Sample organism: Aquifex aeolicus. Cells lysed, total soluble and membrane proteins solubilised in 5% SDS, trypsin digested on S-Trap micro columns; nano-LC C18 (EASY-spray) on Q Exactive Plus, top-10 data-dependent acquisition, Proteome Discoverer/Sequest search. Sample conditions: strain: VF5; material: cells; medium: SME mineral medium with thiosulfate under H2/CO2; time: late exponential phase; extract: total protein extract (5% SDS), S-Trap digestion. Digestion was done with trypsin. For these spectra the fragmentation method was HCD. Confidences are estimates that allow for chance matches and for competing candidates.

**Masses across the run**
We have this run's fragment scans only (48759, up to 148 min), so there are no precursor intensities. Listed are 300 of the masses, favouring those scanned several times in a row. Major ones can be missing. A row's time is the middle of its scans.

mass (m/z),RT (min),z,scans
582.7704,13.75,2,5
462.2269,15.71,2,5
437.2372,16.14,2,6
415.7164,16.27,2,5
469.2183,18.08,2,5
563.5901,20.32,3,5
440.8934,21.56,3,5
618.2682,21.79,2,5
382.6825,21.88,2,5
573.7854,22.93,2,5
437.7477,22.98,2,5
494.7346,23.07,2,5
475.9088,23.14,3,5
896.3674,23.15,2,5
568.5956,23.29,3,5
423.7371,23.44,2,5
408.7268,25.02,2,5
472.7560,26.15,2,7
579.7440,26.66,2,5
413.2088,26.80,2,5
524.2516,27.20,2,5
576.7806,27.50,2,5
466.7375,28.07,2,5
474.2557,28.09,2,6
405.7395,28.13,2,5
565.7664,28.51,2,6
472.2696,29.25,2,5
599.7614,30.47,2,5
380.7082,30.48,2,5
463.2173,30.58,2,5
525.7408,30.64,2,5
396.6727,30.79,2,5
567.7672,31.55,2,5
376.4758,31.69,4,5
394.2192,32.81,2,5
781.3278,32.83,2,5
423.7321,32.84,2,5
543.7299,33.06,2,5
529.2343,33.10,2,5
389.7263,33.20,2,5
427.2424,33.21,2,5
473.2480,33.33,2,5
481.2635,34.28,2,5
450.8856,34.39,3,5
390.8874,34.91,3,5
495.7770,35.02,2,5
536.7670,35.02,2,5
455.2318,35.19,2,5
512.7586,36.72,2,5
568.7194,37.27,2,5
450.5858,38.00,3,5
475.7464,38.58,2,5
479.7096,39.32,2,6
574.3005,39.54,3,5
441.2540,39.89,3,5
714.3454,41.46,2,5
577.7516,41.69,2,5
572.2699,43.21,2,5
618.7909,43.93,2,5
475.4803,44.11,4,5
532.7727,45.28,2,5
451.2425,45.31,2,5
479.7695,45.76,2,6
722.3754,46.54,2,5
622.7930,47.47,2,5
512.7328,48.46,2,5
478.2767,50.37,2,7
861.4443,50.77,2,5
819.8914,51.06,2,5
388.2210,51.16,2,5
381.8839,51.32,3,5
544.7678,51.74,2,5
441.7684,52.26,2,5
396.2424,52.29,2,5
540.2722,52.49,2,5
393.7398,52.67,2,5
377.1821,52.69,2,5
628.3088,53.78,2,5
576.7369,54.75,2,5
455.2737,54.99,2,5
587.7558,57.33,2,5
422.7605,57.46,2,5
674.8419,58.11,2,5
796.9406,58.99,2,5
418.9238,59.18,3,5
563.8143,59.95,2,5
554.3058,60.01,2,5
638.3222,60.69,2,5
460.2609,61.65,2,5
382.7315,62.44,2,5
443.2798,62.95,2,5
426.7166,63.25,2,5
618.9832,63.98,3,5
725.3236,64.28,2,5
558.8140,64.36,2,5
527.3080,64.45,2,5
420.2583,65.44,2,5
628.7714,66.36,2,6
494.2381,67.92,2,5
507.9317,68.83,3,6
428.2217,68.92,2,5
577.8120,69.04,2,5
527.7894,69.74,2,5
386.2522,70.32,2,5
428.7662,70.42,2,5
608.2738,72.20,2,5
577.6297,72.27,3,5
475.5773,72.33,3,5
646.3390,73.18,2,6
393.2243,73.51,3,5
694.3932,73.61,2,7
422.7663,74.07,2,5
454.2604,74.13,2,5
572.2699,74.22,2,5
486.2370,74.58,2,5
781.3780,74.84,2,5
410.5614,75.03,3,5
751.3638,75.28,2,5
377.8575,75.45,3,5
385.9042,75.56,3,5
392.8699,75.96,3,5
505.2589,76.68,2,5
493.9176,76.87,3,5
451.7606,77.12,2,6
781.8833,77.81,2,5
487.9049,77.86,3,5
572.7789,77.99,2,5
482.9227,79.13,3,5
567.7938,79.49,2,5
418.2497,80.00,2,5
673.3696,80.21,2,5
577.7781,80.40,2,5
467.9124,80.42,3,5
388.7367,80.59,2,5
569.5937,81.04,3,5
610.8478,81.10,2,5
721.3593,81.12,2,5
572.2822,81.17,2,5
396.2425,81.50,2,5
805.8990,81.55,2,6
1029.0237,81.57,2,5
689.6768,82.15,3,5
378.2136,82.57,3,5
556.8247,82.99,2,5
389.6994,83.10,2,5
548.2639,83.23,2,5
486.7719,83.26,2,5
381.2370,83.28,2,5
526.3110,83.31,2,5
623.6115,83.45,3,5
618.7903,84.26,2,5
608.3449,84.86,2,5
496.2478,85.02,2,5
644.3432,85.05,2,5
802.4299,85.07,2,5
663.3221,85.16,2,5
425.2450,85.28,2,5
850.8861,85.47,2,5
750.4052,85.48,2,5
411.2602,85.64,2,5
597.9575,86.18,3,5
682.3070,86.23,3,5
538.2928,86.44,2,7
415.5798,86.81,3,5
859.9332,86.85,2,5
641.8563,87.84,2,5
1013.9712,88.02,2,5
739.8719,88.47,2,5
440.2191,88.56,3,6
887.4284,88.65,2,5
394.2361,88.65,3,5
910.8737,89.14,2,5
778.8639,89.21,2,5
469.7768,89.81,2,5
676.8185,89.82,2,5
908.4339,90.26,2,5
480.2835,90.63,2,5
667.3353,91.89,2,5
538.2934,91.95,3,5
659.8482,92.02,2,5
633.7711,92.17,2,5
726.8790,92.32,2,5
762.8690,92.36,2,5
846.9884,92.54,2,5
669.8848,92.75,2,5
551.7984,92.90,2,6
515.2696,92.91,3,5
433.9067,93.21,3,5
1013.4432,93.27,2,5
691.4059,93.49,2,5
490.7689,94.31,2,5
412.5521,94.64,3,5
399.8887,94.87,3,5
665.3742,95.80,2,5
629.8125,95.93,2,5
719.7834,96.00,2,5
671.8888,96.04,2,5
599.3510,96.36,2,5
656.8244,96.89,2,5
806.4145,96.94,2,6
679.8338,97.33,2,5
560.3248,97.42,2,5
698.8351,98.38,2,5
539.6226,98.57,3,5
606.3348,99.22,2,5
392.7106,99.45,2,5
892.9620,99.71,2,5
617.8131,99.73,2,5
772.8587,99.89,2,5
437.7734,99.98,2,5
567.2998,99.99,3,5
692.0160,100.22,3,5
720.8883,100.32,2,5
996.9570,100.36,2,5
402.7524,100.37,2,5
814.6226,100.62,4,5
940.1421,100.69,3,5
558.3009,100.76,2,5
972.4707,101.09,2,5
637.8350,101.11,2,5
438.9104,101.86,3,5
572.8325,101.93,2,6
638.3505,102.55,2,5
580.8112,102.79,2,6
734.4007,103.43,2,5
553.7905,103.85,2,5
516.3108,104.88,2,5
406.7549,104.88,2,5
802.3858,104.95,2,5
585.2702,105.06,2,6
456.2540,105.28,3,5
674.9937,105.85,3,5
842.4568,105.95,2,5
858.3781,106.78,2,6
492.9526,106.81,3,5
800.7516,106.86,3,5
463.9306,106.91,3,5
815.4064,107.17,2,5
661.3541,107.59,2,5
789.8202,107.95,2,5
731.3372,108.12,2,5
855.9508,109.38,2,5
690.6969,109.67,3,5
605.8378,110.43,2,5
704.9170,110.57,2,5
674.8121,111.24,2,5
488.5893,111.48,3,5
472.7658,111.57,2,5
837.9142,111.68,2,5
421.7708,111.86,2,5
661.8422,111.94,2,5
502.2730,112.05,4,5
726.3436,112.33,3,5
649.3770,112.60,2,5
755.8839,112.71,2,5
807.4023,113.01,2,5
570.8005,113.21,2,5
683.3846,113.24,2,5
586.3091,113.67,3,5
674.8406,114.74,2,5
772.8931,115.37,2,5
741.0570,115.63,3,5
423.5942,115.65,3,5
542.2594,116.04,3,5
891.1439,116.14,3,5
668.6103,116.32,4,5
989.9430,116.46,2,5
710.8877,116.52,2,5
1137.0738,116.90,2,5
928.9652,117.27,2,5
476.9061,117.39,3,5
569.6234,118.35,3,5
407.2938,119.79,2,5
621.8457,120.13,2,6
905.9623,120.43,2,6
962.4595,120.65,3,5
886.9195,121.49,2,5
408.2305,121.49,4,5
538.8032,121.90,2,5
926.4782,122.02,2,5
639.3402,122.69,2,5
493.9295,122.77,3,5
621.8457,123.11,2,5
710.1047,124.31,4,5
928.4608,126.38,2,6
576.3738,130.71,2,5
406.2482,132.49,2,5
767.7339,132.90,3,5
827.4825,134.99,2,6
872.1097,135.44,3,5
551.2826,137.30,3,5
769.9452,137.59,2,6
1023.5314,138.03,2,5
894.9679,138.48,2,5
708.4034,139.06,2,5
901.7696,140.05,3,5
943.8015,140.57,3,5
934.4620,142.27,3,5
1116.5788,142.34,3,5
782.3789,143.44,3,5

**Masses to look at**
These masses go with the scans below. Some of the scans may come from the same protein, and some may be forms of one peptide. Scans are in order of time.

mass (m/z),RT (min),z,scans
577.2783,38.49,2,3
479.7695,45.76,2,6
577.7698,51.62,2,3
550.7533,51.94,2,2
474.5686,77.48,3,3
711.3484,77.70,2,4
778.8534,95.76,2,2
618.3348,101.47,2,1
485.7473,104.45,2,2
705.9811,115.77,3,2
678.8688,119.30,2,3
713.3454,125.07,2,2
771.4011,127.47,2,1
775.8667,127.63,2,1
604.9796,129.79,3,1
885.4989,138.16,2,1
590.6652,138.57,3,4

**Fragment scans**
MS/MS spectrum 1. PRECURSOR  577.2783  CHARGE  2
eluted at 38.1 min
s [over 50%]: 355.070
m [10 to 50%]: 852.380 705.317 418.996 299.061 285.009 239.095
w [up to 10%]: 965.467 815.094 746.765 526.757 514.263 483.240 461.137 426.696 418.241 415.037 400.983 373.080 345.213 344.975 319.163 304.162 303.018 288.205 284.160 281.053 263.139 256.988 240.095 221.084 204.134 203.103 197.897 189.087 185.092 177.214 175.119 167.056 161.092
Putative peptide: TSLFGDDKDR
Confidence in the match: 99%
Matched peaks: 852.38 -> y7, 705.32 -> y6, 284.16 -> b3-H2O, 189.09 -> b2, 426.70 -> y7²⁺, 175.12 -> y1, 965.47 -> y8, 483.24 -> y8²⁺, 161.09 -> a2, 526.76 -> y9²⁺, 418.24 -> y3

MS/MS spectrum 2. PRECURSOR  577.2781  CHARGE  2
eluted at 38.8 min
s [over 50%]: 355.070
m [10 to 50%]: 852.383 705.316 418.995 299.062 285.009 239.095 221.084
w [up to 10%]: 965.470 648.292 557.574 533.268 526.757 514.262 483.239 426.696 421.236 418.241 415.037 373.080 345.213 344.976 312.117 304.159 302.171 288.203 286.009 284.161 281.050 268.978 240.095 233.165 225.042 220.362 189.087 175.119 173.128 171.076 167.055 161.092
The same precursor as scan 1. Recurring here: scan 1's y1, y3, y6, y7, y7²⁺, y8, y8²⁺ and y9²⁺.
Putative peptide: TSLFGDDKDR
Confidence in the match: 99%
Matched peaks: 852.38 -> y7, 705.32 -> y6, 284.16 -> b3-H2O, 175.12 -> y1, 426.70 -> y7²⁺, 483.24 -> y8²⁺, 189.09 -> b2, 965.47 -> y8, 526.76 -> y9²⁺, 533.27 -> y4, 418.24 -> y3, 161.09 -> a2, 302.17 -> b3, 648.29 -> y5, 171.08 -> b2-H2O

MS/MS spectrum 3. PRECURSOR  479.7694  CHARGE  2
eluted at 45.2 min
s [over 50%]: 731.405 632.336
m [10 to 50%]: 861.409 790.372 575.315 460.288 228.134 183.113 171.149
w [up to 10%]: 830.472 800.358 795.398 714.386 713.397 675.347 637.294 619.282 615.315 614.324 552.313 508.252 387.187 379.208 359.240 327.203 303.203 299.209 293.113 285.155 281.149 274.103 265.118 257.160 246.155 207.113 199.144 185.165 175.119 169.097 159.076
Putative peptide: GAVVGDTLAR
Confidence in the match: 99%
Matched peaks: 632.34 -> y6, 731.41 -> y7, 228.13 -> b3, 460.29 -> y4, 171.15 -> internal-VV-CO, 575.32 -> y5, 175.12 -> y1, 199.14 -> internal-VV, 830.47 -> y8, 299.21 -> a4, 327.20 -> b4, 359.24 -> y3, 614.32 -> y6-H2O, 274.10 -> internal-GDT, 246.16 -> y2, 615.32 -> y6-NH3, 387.19 -> internal-GDTL, 713.40 -> y7-H2O
Probable co-eluting peptide: GTYEEFGR (2+, m/z 479.72): 159.08 -> b2, 379.21 -> y3, 508.25 -> y4, 637.29 -> y5, 800.36 -> y6

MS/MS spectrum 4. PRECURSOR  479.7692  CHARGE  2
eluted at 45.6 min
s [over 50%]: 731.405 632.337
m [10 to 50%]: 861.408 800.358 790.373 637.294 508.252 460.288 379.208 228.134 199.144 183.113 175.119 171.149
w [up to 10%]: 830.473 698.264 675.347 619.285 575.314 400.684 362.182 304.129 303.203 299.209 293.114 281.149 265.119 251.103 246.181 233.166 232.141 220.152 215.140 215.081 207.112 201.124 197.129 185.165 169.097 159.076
Same precursor as scan 3 and at about the same time. The peaks in common include that scan's b3, y1, y4, y5, y6, y7 and y8.
Putative peptide: GAVVGDTLAR
Confidence in the match: 99%
Matched peaks: 632.34 -> y6, 731.41 -> y7, 228.13 -> b3, 460.29 -> y4, 171.15 -> internal-VV-CO, 175.12 -> y1, 199.14 -> internal-VV, 575.31 -> y5, 830.47 -> y8, 215.14 -> internal-TL, 197.13 -> internal-TL-H2O
Probable co-eluting peptide: GTYEEFGR (2+, m/z 479.72): 159.08 -> b2, 232.14 -> y2, 379.21 -> y3, 508.25 -> y4, 637.29 -> y5, 800.36 -> y6

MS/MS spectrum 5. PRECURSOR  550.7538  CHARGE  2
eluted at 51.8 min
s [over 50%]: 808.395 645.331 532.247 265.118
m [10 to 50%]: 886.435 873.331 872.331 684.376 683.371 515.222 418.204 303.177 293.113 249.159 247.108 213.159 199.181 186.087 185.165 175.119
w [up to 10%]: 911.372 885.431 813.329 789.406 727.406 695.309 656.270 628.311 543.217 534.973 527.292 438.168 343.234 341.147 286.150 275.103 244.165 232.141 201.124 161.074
Putative peptide: EYYINDAGR
Confidence in the match: 99%
Matched peaks: 532.25 -> y5, 808.40 -> y7, 645.33 -> y6, 265.12 -> a2, 303.18 -> y3, 293.11 -> b2, 418.20 -> y4, 175.12 -> y1, 515.22 -> y5-NH3, 438.17 -> b3-H2O, 275.10 -> b2-H2O, 628.31 -> y6-NH3, 232.14 -> y2, 286.15 -> y3-NH3

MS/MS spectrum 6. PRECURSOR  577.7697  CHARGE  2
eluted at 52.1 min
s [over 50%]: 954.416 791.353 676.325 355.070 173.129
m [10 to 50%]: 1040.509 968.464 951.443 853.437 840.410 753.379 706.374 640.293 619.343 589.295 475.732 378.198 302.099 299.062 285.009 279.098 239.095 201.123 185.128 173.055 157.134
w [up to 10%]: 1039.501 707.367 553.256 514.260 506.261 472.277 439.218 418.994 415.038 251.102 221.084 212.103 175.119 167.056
Putative peptide: SLYDSGEVER
Confidence in the match: 99%
Matched peaks: 173.13 -> a2, 954.42 -> y8, 791.35 -> y7, 676.33 -> y6, 201.12 -> b2, 589.30 -> y5, 279.10 -> internal-YD, 175.12 -> y1, 251.10 -> internal-YD-CO, 514.26 -> y4-H2O
Probable co-eluting peptide: LAQSLSNYEK (2+, m/z 576.80): 185.13 -> b2, 439.22 -> y3, 640.29 -> y5, 753.38 -> y6, 840.41 -> y7, 968.46 -> y8, 1039.50 -> y9

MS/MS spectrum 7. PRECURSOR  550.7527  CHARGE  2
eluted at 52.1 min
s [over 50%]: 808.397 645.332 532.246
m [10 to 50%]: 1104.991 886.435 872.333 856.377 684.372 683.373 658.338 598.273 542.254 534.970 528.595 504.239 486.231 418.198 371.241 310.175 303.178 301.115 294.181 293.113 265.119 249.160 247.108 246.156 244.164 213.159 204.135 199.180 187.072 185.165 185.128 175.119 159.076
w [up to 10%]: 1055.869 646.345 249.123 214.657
Same precursor as scan 5 and at about the same time. Recurring here: that scan's b2, y1, y3, y5, y6 and y7.
Putative peptide: EYYINDAGR
Confidence in the match: 99%
Matched peaks: 532.25 -> y5, 808.40 -> y7, 645.33 -> y6, 265.12 -> a2, 175.12 -> y1, 303.18 -> y3, 293.11 -> b2, 301.12 -> internal-NDA, 159.08 -> internal-DA-CO, 187.07 -> internal-DA, 486.23 -> y8²⁺

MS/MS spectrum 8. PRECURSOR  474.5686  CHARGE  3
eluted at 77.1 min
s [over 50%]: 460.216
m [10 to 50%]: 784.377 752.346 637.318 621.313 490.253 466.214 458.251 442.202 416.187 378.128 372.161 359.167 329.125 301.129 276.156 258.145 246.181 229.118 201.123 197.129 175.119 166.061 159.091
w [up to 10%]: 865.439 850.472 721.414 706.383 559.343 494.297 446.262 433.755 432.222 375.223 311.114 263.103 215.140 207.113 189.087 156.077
Putative peptide: RSDTPLDFDVEK
Confidence in the match: 99%
Matched peaks: 460.22 -> b4, 752.35 -> y6, 359.17 -> b3, 378.13 -> internal-DFD, 637.32 -> y5, 442.20 -> b4-H2O, 490.25 -> y4, 258.15 -> y2-H2O, 276.16 -> y2, 432.22 -> a4, 375.22 -> y3, 865.44 -> y7

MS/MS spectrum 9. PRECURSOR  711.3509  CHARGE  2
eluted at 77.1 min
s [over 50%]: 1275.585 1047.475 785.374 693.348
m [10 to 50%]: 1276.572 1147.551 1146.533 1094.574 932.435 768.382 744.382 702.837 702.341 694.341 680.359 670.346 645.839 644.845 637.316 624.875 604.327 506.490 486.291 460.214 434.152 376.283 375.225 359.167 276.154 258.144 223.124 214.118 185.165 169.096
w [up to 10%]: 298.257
The same neutral mass as scan 8, at another charge and at about the same time. The peaks in common include that scan's b3, b4, y2, y3 and y5.
Putative peptide: RSDTPLDFDVEK
Confidence in the match: 99%
Matched peaks: 1047.48 -> b9, 785.37 -> b7, 1275.59 -> b11, 258.14 -> y2-H2O, 276.15 -> y2, 1146.53 -> b10, 637.32 -> y5, 359.17 -> b3, 670.35 -> b6, 375.23 -> y3, 702.84 -> precursor-NH3²⁺, 932.44 -> b8, 460.21 -> b4, 702.34 -> precursor-H2O²⁺

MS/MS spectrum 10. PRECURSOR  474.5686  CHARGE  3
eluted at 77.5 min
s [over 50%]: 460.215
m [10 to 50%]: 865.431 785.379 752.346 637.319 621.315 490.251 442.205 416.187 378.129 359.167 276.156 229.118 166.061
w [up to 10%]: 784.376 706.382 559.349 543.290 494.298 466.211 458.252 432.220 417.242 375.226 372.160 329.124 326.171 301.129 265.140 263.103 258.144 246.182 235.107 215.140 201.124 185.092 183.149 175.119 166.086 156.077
Same precursor as scan 8 and at about the same time. Recurring here: scan 8's b3, b4, y2, y3, y4, y5, y6 and y7.
Putative peptide: RSDTPLDFDVEK
Confidence in the match: 99%
Matched peaks: 460.22 -> b4, 752.35 -> y6, 359.17 -> b3, 378.13 -> internal-DFD, 637.32 -> y5, 442.21 -> b4-H2O, 229.12 -> internal-LD, 490.25 -> y4, 785.38 -> b7, 276.16 -> y2, 865.43 -> y7, 258.14 -> y2-H2O, 375.23 -> y3, 201.12 -> internal-LD-CO, 235.11 -> internal-DF-CO, 432.22 -> a4, 263.10 -> internal-DF, 326.17 -> internal-PLD

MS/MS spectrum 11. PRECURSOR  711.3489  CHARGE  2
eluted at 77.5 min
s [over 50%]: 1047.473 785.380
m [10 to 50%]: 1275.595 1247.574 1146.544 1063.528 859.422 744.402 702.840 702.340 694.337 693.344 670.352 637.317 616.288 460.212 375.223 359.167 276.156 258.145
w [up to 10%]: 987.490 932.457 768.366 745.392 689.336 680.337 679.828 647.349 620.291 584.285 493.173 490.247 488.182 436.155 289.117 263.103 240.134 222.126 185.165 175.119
The same neutral mass as scan 8, at another charge and at about the same time. Recurring here: that scan's b3, b4, y2, y3, y4 and y5.
Putative peptide: RSDTPLDFDVEK
Confidence in the match: 99%
Matched peaks: 1047.47 -> b9, 785.38 -> b7, 276.16 -> y2, 1146.54 -> b10, 258.15 -> y2-H2O, 1275.60 -> b11, 637.32 -> y5, 359.17 -> b3, 702.84 -> precursor-NH3²⁺, 670.35 -> b6, 375.22 -> y3, 460.21 -> b4, 1063.53 -> y9, 702.34 -> precursor-H2O²⁺, 1247.57 -> y11-H2O, 620.29 -> y5-NH3, 490.25 -> y4, 263.10 -> internal-DF, 932.46 -> b8

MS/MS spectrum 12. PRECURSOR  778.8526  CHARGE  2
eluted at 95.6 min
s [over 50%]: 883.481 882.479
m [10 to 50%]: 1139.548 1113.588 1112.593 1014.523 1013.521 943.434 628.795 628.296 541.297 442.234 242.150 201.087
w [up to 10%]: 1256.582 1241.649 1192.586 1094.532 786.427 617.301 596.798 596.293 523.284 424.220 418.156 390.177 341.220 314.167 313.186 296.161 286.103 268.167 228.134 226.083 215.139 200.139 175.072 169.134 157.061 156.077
Putative peptide: SSENPVYYVQYAH
Confidence in the match: 85%
Matched peaks: 1139.55 -> y9, 943.43 -> y7, 156.08 -> y1, 286.10 -> b3-H2O, 617.30 -> y5, 390.18 -> y3, 418.16 -> b4, 157.06 -> b2-H2O, 175.07 -> b2

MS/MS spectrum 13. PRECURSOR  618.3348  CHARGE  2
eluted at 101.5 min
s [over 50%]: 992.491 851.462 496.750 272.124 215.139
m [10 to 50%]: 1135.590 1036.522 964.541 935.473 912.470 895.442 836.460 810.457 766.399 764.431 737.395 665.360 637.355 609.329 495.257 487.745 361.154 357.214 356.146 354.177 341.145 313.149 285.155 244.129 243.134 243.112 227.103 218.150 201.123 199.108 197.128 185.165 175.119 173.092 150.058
Putative peptide: GDVISVGLNYAK
Confidence in the match: 99%
Matched peaks: 851.46 -> y8, 272.12 -> b3, 665.36 -> y6, 764.43 -> y7, 964.54 -> y9, 495.26 -> y4, 609.33 -> precursor-H2O²⁺, 201.12 -> y2-NH3, 285.16 -> internal-GLN, 357.21 -> internal-ISVG, 244.13 -> a3, 218.15 -> y2

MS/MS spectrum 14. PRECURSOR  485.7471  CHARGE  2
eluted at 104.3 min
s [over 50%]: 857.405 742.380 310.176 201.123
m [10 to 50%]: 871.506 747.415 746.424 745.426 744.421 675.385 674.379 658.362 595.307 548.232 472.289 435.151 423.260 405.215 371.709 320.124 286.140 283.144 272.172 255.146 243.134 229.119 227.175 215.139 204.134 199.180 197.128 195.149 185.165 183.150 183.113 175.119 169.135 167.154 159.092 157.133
Putative peptide: IDFGDIYK
Confidence in the match: 99%
Matched peaks: 857.41 -> y7, 742.38 -> y6, 201.12 -> a2, 310.18 -> y2, 229.12 -> b2, 435.15 -> internal-DFGD, 320.12 -> internal-DFG, 595.31 -> y5, 423.26 -> y3, 548.23 -> b5, 286.14 -> internal-GDI

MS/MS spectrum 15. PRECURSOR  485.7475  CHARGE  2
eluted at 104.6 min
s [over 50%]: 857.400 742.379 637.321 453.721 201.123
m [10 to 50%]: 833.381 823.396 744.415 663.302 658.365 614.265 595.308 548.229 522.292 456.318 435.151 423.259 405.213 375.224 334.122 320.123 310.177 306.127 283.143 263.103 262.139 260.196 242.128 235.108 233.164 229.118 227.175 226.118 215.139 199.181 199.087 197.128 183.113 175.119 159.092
Same precursor as scan 14 and at about the same time. Recurring here: scan 14's b2, b5, y2, y3, y5, y6 and y7.
Putative peptide: IDFGDIYK
Confidence in the match: 99%
Matched peaks: 857.40 -> y7, 742.38 -> y6, 201.12 -> a2, 310.18 -> y2, 229.12 -> b2, 435.15 -> internal-DFGD, 595.31 -> y5, 320.12 -> internal-DFG, 423.26 -> y3, 548.23 -> b5
Probable co-eluting peptide: M(ox)WDFLDK (2+, m/z 485.72): 262.14 -> y2, 334.12 -> b2, 375.22 -> y3, 522.29 -> y4, 637.32 -> y5, 823.40 -> y6

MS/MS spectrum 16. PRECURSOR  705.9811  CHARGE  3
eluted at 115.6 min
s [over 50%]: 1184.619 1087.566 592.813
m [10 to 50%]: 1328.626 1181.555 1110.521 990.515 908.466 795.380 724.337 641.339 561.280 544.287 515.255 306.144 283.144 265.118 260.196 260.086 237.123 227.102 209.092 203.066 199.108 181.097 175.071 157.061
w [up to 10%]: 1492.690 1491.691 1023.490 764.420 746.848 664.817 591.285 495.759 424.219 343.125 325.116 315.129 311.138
Putative peptide: SDGTYTYFASDIAYHYNK
Confidence in the match: 99%
Matched peaks: 203.07 -> b2, 1181.56 -> y10, 1110.52 -> y9, 1328.63 -> y11, 306.14 -> internal-FAS, 795.38 -> y6, 175.07 -> a2, 561.28 -> y4, 724.34 -> y5, 260.09 -> b3, 908.47 -> y7, 664.82 -> y11²⁺, 1023.49 -> y8, 343.13 -> b4-H2O, 1492.69 -> y12+i, 424.22 -> y3, 1491.69 -> y12, 591.29 -> y10²⁺
Probable co-eluting peptide: EPPPPEFIDELK (2+, m/z 705.86): 227.10 -> b2, 260.20 -> y2, 764.42 -> y6, 990.52 -> y8, 1087.57 -> y9, 1184.62 -> y10

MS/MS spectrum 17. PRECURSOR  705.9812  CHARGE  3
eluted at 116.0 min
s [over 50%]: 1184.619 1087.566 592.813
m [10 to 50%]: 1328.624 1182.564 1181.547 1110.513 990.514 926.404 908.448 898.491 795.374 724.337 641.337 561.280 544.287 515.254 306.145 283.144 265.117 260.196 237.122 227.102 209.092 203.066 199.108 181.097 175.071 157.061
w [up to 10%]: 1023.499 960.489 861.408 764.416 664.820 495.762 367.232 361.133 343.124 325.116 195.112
Same precursor as scan 16 and at about the same time. Shared peaks include that scan's y5, y6, y7, y8, y9, y10, y11 and y11²⁺.
Putative peptide: SDGTYTYFASDIAYHYNK
Confidence in the match: 99%
Matched peaks: 1181.55 -> y10, 306.15 -> internal-FAS, 203.07 -> b2, 561.28 -> y4, 795.37 -> y6, 1110.51 -> y9, 1328.62 -> y11, 175.07 -> a2, 724.34 -> y5, 908.45 -> y7, 343.12 -> b4-H2O, 1023.50 -> y8, 664.82 -> y11²⁺, 361.13 -> b4
Probable co-eluting peptide: EPPPPEFIDELK (2+, m/z 705.86): 227.10 -> b2, 260.20 -> y2, 764.42 -> y6, 990.51 -> y8, 1087.57 -> y9, 1184.62 -> y10

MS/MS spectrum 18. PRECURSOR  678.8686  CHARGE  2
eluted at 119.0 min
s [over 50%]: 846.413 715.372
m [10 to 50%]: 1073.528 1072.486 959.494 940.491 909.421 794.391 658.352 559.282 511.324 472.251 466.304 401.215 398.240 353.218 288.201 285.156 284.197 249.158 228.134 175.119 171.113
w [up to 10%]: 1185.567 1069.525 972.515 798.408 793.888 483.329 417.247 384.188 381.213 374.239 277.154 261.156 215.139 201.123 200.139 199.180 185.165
Putative peptide: LGLNLMGVSAPER
Confidence in the match: 99%
Matched peaks: 715.37 -> y7, 846.41 -> y8, 559.28 -> y5, 959.49 -> y9, 398.24 -> b4, 171.11 -> b2, 175.12 -> y1, 228.13 -> internal-LN, 401.22 -> y3, 658.35 -> y6, 511.32 -> b5, 284.20 -> b3, 285.16 -> internal-GLN, 472.25 -> y4, 384.19 -> y3-NH3, 381.21 -> b4-NH3, 200.14 -> internal-LN-CO, 483.33 -> a5

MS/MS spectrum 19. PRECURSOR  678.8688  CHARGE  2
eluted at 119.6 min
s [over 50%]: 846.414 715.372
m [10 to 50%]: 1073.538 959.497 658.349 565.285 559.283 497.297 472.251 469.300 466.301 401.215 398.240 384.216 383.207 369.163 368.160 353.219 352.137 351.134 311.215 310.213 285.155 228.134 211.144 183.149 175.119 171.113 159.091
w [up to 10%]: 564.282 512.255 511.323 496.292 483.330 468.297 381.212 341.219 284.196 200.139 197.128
Same precursor as scan 18. Shared peaks include that scan's y1, y3, y4, y5, y6, y7, y8 and y9.
Putative peptide: LGLNLMGVSAPER
Confidence in the match: 99%
Matched peaks: 846.41 -> y8, 715.37 -> y7, 559.28 -> y5, 959.50 -> y9, 1073.54 -> y10, 398.24 -> b4, 228.13 -> internal-LN, 658.35 -> y6, 175.12 -> y1, 383.21 -> y3-H2O, 285.16 -> internal-GLN, 401.22 -> y3, 171.11 -> b2, 472.25 -> y4, 381.21 -> b4-NH3, 483.33 -> a5, 511.32 -> b5, 284.20 -> b3, 200.14 -> internal-LN-CO, 341.22 -> internal-LNL

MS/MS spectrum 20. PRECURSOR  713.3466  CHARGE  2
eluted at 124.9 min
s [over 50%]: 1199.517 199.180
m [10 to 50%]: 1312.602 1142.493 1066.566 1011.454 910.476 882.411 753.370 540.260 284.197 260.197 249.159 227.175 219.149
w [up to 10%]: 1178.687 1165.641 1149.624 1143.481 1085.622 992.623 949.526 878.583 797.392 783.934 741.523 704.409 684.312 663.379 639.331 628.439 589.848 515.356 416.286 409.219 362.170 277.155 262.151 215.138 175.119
Putative peptide: ILGMEENVMFSR
Confidence in the match: 99%
Matched peaks: 1199.52 -> y10, 199.18 -> a2, 1011.45 -> y8, 882.41 -> y7, 284.20 -> b3, 753.37 -> y6, 227.18 -> b2, 540.26 -> y4, 1312.60 -> y11, 1142.49 -> y9, 409.22 -> y3, 175.12 -> y1, 262.15 -> y2, 639.33 -> y5
Probable co-eluting peptide: VFDANHLIVGVLK (2+, m/z 712.92): 260.20 -> y2, 362.17 -> b3, 416.29 -> y4, 515.36 -> y5, 628.44 -> y6, 684.31 -> b6, 741.52 -> y7, 797.39 -> b7, 878.58 -> y8, 910.48 -> b8, 992.62 -> y9, 1066.57 -> b10, 1165.64 -> b11, 1178.69 -> y11

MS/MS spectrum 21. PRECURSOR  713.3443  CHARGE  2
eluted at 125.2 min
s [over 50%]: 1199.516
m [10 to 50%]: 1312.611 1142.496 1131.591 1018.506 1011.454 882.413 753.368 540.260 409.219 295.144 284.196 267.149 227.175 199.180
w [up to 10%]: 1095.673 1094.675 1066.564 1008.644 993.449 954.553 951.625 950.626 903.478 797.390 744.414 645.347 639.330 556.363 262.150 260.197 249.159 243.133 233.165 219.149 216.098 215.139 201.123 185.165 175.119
The same precursor as scan 20 and at about the same time. Shared peaks include scan 20's y4, y5, y6, y7, y8, y9, y10 and y11.
Putative peptide: ILGMEENVMFSR
Confidence in the match: 99%
Matched peaks: 1199.52 -> y10, 199.18 -> a2, 1011.45 -> y8, 284.20 -> b3, 882.41 -> y7, 540.26 -> y4, 227.18 -> b2, 753.37 -> y6, 1142.50 -> y9, 1312.61 -> y11, 409.22 -> y3, 175.12 -> y1, 262.15 -> y2, 639.33 -> y5, 993.45 -> y8-H2O

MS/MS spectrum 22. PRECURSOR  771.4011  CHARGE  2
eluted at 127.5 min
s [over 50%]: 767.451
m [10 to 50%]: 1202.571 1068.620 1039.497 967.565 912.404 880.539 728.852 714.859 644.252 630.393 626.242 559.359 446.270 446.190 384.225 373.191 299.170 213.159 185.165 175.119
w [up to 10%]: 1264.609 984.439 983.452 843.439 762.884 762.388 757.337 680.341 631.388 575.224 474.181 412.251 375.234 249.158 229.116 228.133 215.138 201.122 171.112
Putative peptide: GYVYEKDGALWLK
Confidence in the match: 85%
Matched peaks: 630.39 -> y5, 559.36 -> y4, 446.27 -> y3, 912.40 -> b8, 983.45 -> b9, 762.88 -> precursor-NH3²⁺, 762.39 -> precursor-H2O²⁺, 1264.61 -> b11-H2O

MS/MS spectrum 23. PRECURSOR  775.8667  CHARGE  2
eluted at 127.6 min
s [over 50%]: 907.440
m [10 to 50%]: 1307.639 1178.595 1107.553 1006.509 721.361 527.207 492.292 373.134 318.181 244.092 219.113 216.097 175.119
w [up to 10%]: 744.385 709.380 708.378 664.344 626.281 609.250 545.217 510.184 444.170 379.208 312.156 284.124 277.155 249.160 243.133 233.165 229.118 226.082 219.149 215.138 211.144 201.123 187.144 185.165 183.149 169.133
Putative peptide: NEEATVWGGDIFGR
Confidence in the match: 99%
Matched peaks: 907.44 -> y8, 721.36 -> y7, 1107.55 -> y10, 244.09 -> b2, 373.13 -> b3, 1006.51 -> y9, 1178.60 -> y11, 318.18 -> internal-IFG, 1307.64 -> y12, 175.12 -> y1, 527.21 -> b5-H2O, 492.29 -> y4, 216.10 -> a2, 664.34 -> y6, 626.28 -> b6-H2O, 444.17 -> b4, 226.08 -> b2-H2O, 379.21 -> y3, 201.12 -> internal-TV, 229.12 -> internal-DI, 545.22 -> b5

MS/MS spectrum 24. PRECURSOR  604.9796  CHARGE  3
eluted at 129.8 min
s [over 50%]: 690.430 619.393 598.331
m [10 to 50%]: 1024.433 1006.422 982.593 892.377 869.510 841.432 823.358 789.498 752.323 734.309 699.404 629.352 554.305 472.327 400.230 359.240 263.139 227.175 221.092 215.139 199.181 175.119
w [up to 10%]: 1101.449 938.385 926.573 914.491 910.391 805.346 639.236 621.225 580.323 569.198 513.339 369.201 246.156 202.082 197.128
Putative peptide: EEAHGDLASNVAFLLAR
Confidence in the match: 99%
Matched peaks: 690.43 -> y6, 619.39 -> y5, 1024.43 -> b10, 472.33 -> y4, 359.24 -> y3, 175.12 -> y1, 823.36 -> b8, 1006.42 -> b10-H2O, 892.38 -> b9-H2O, 752.32 -> b7, 789.50 -> y7, 734.31 -> b7-H2O, 910.39 -> b9, 202.08 -> internal-SN, 805.35 -> b8-H2O, 246.16 -> y2, 621.23 -> b6-H2O, 639.24 -> b6
Probable co-eluting peptide: LLLGIGEPLVGK (2+, m/z 604.88): 227.18 -> b2, 513.34 -> y5, 699.40 -> y7, 869.51 -> y9, 982.59 -> y10

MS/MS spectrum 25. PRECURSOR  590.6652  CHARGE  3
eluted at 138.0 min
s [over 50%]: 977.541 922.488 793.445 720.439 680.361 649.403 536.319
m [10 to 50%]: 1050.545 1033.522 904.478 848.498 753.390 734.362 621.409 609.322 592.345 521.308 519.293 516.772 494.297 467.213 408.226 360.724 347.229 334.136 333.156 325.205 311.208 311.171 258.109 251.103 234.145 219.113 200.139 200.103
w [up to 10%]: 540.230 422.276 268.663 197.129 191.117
Putative peptide: KPPVNIAQELADFLSK
Confidence in the match: 99%
Matched peaks: 680.36 -> y6, 649.40 -> b6, 536.32 -> b5, 720.44 -> b7, 793.45 -> y7, 922.49 -> y8, 977.54 -> b9, 609.32 -> y5, 494.30 -> y4, 234.15 -> y2, 1033.52 -> y9-NH3, 848.50 -> b8, 1050.55 -> y9, 521.31 -> internal-PPVNI, 592.35 -> internal-PPVNIA, 347.23 -> y3, 258.11 -> internal-QE, 519.29 -> b5-NH3, 325.21 -> b6²⁺, 360.72 -> b7²⁺, 904.48 -> y8-H2O, 200.10 -> internal-AQ, 621.41 -> a6, 516.77 -> y9-H2O²⁺, 408.23 -> internal-PPVN, 311.17 -> internal-PVN, 197.13 -> internal-PV, 422.28 -> b4, 268.66 -> b5²⁺

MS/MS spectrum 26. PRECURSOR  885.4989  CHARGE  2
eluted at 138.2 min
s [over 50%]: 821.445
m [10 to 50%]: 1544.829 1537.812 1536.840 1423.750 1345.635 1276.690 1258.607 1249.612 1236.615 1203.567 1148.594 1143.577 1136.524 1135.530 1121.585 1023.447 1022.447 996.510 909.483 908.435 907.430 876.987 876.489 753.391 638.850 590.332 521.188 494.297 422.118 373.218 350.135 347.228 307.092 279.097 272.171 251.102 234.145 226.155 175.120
The same neutral mass as scan 25, at another charge and at about the same time. Recurring here: that scan's y2, y3 and y4.
Putative peptide: KPPVNIAQELADFLSK
Confidence in the match: 65%
Matched peaks: 821.45 -> y15²⁺, 234.15 -> y2, 1276.69 -> b12, 1544.83 -> y14, 876.99 -> precursor-NH3²⁺, 1121.59 -> y10, 494.30 -> y4, 876.49 -> precursor-H2O²⁺, 226.16 -> b2, 1423.75 -> b13, 347.23 -> y3, 638.85 -> b12²⁺, 1536.84 -> b14

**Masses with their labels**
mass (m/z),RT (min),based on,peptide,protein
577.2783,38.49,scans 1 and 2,TSLFGDDKDR,argS
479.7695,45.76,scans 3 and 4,GAVVGDTLAR,argS
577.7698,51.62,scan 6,SLYDSGEVER,argS
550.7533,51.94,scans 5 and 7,EYYINDAGR,argS
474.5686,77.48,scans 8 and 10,RSDTPLDFDVEK,argS
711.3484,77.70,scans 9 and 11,RSDTPLDFDVEK,argS
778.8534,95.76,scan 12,SSENPVYYVQYAH,argS
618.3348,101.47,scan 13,GDVISVGLNYAK,aq_693
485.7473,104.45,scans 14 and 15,IDFGDIYK,aq_693
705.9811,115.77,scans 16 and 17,SDGTYTYFASDIAYHYNK,argS
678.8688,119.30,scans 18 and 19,LGLNLMGVSAPER,argS
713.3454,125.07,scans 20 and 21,ILGMEENVMFSR,argS
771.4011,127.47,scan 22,GYVYEKDGALWLK,argS
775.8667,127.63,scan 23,NEEATVWGGDIFGR,aq_693
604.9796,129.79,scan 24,EEAHGDLASNVAFLLAR,argS
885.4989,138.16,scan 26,KPPVNIAQELADFLSK (uncertain),"argS, if the peptide is right"
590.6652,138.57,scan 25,KPPVNIAQELADFLSK,argS

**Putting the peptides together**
- Scans 1, 2, 3, 4, 5, 6, 7, 8, 9, 10, 11, 12, 16, 17, 18, 19, 20, 21, 22, 24 and 25: 12 peptides of Arginine--tRNA ligase (argS, O67068). These scans cover residues 31-47, 51-66, 134-143, 155-163, 289-298, 307-329, 334-351, 437-448, 453-465, 546-557 and 570-582 of its 583 residues. Scan 26 may belong here too.
- Scans 13, 14, 15 and 23: 3 peptides of Uncharacterized protein aq_693 (aq_693, O66915). These scans cover residues 64-71, 264-275 and 288-301 of its 414 residues.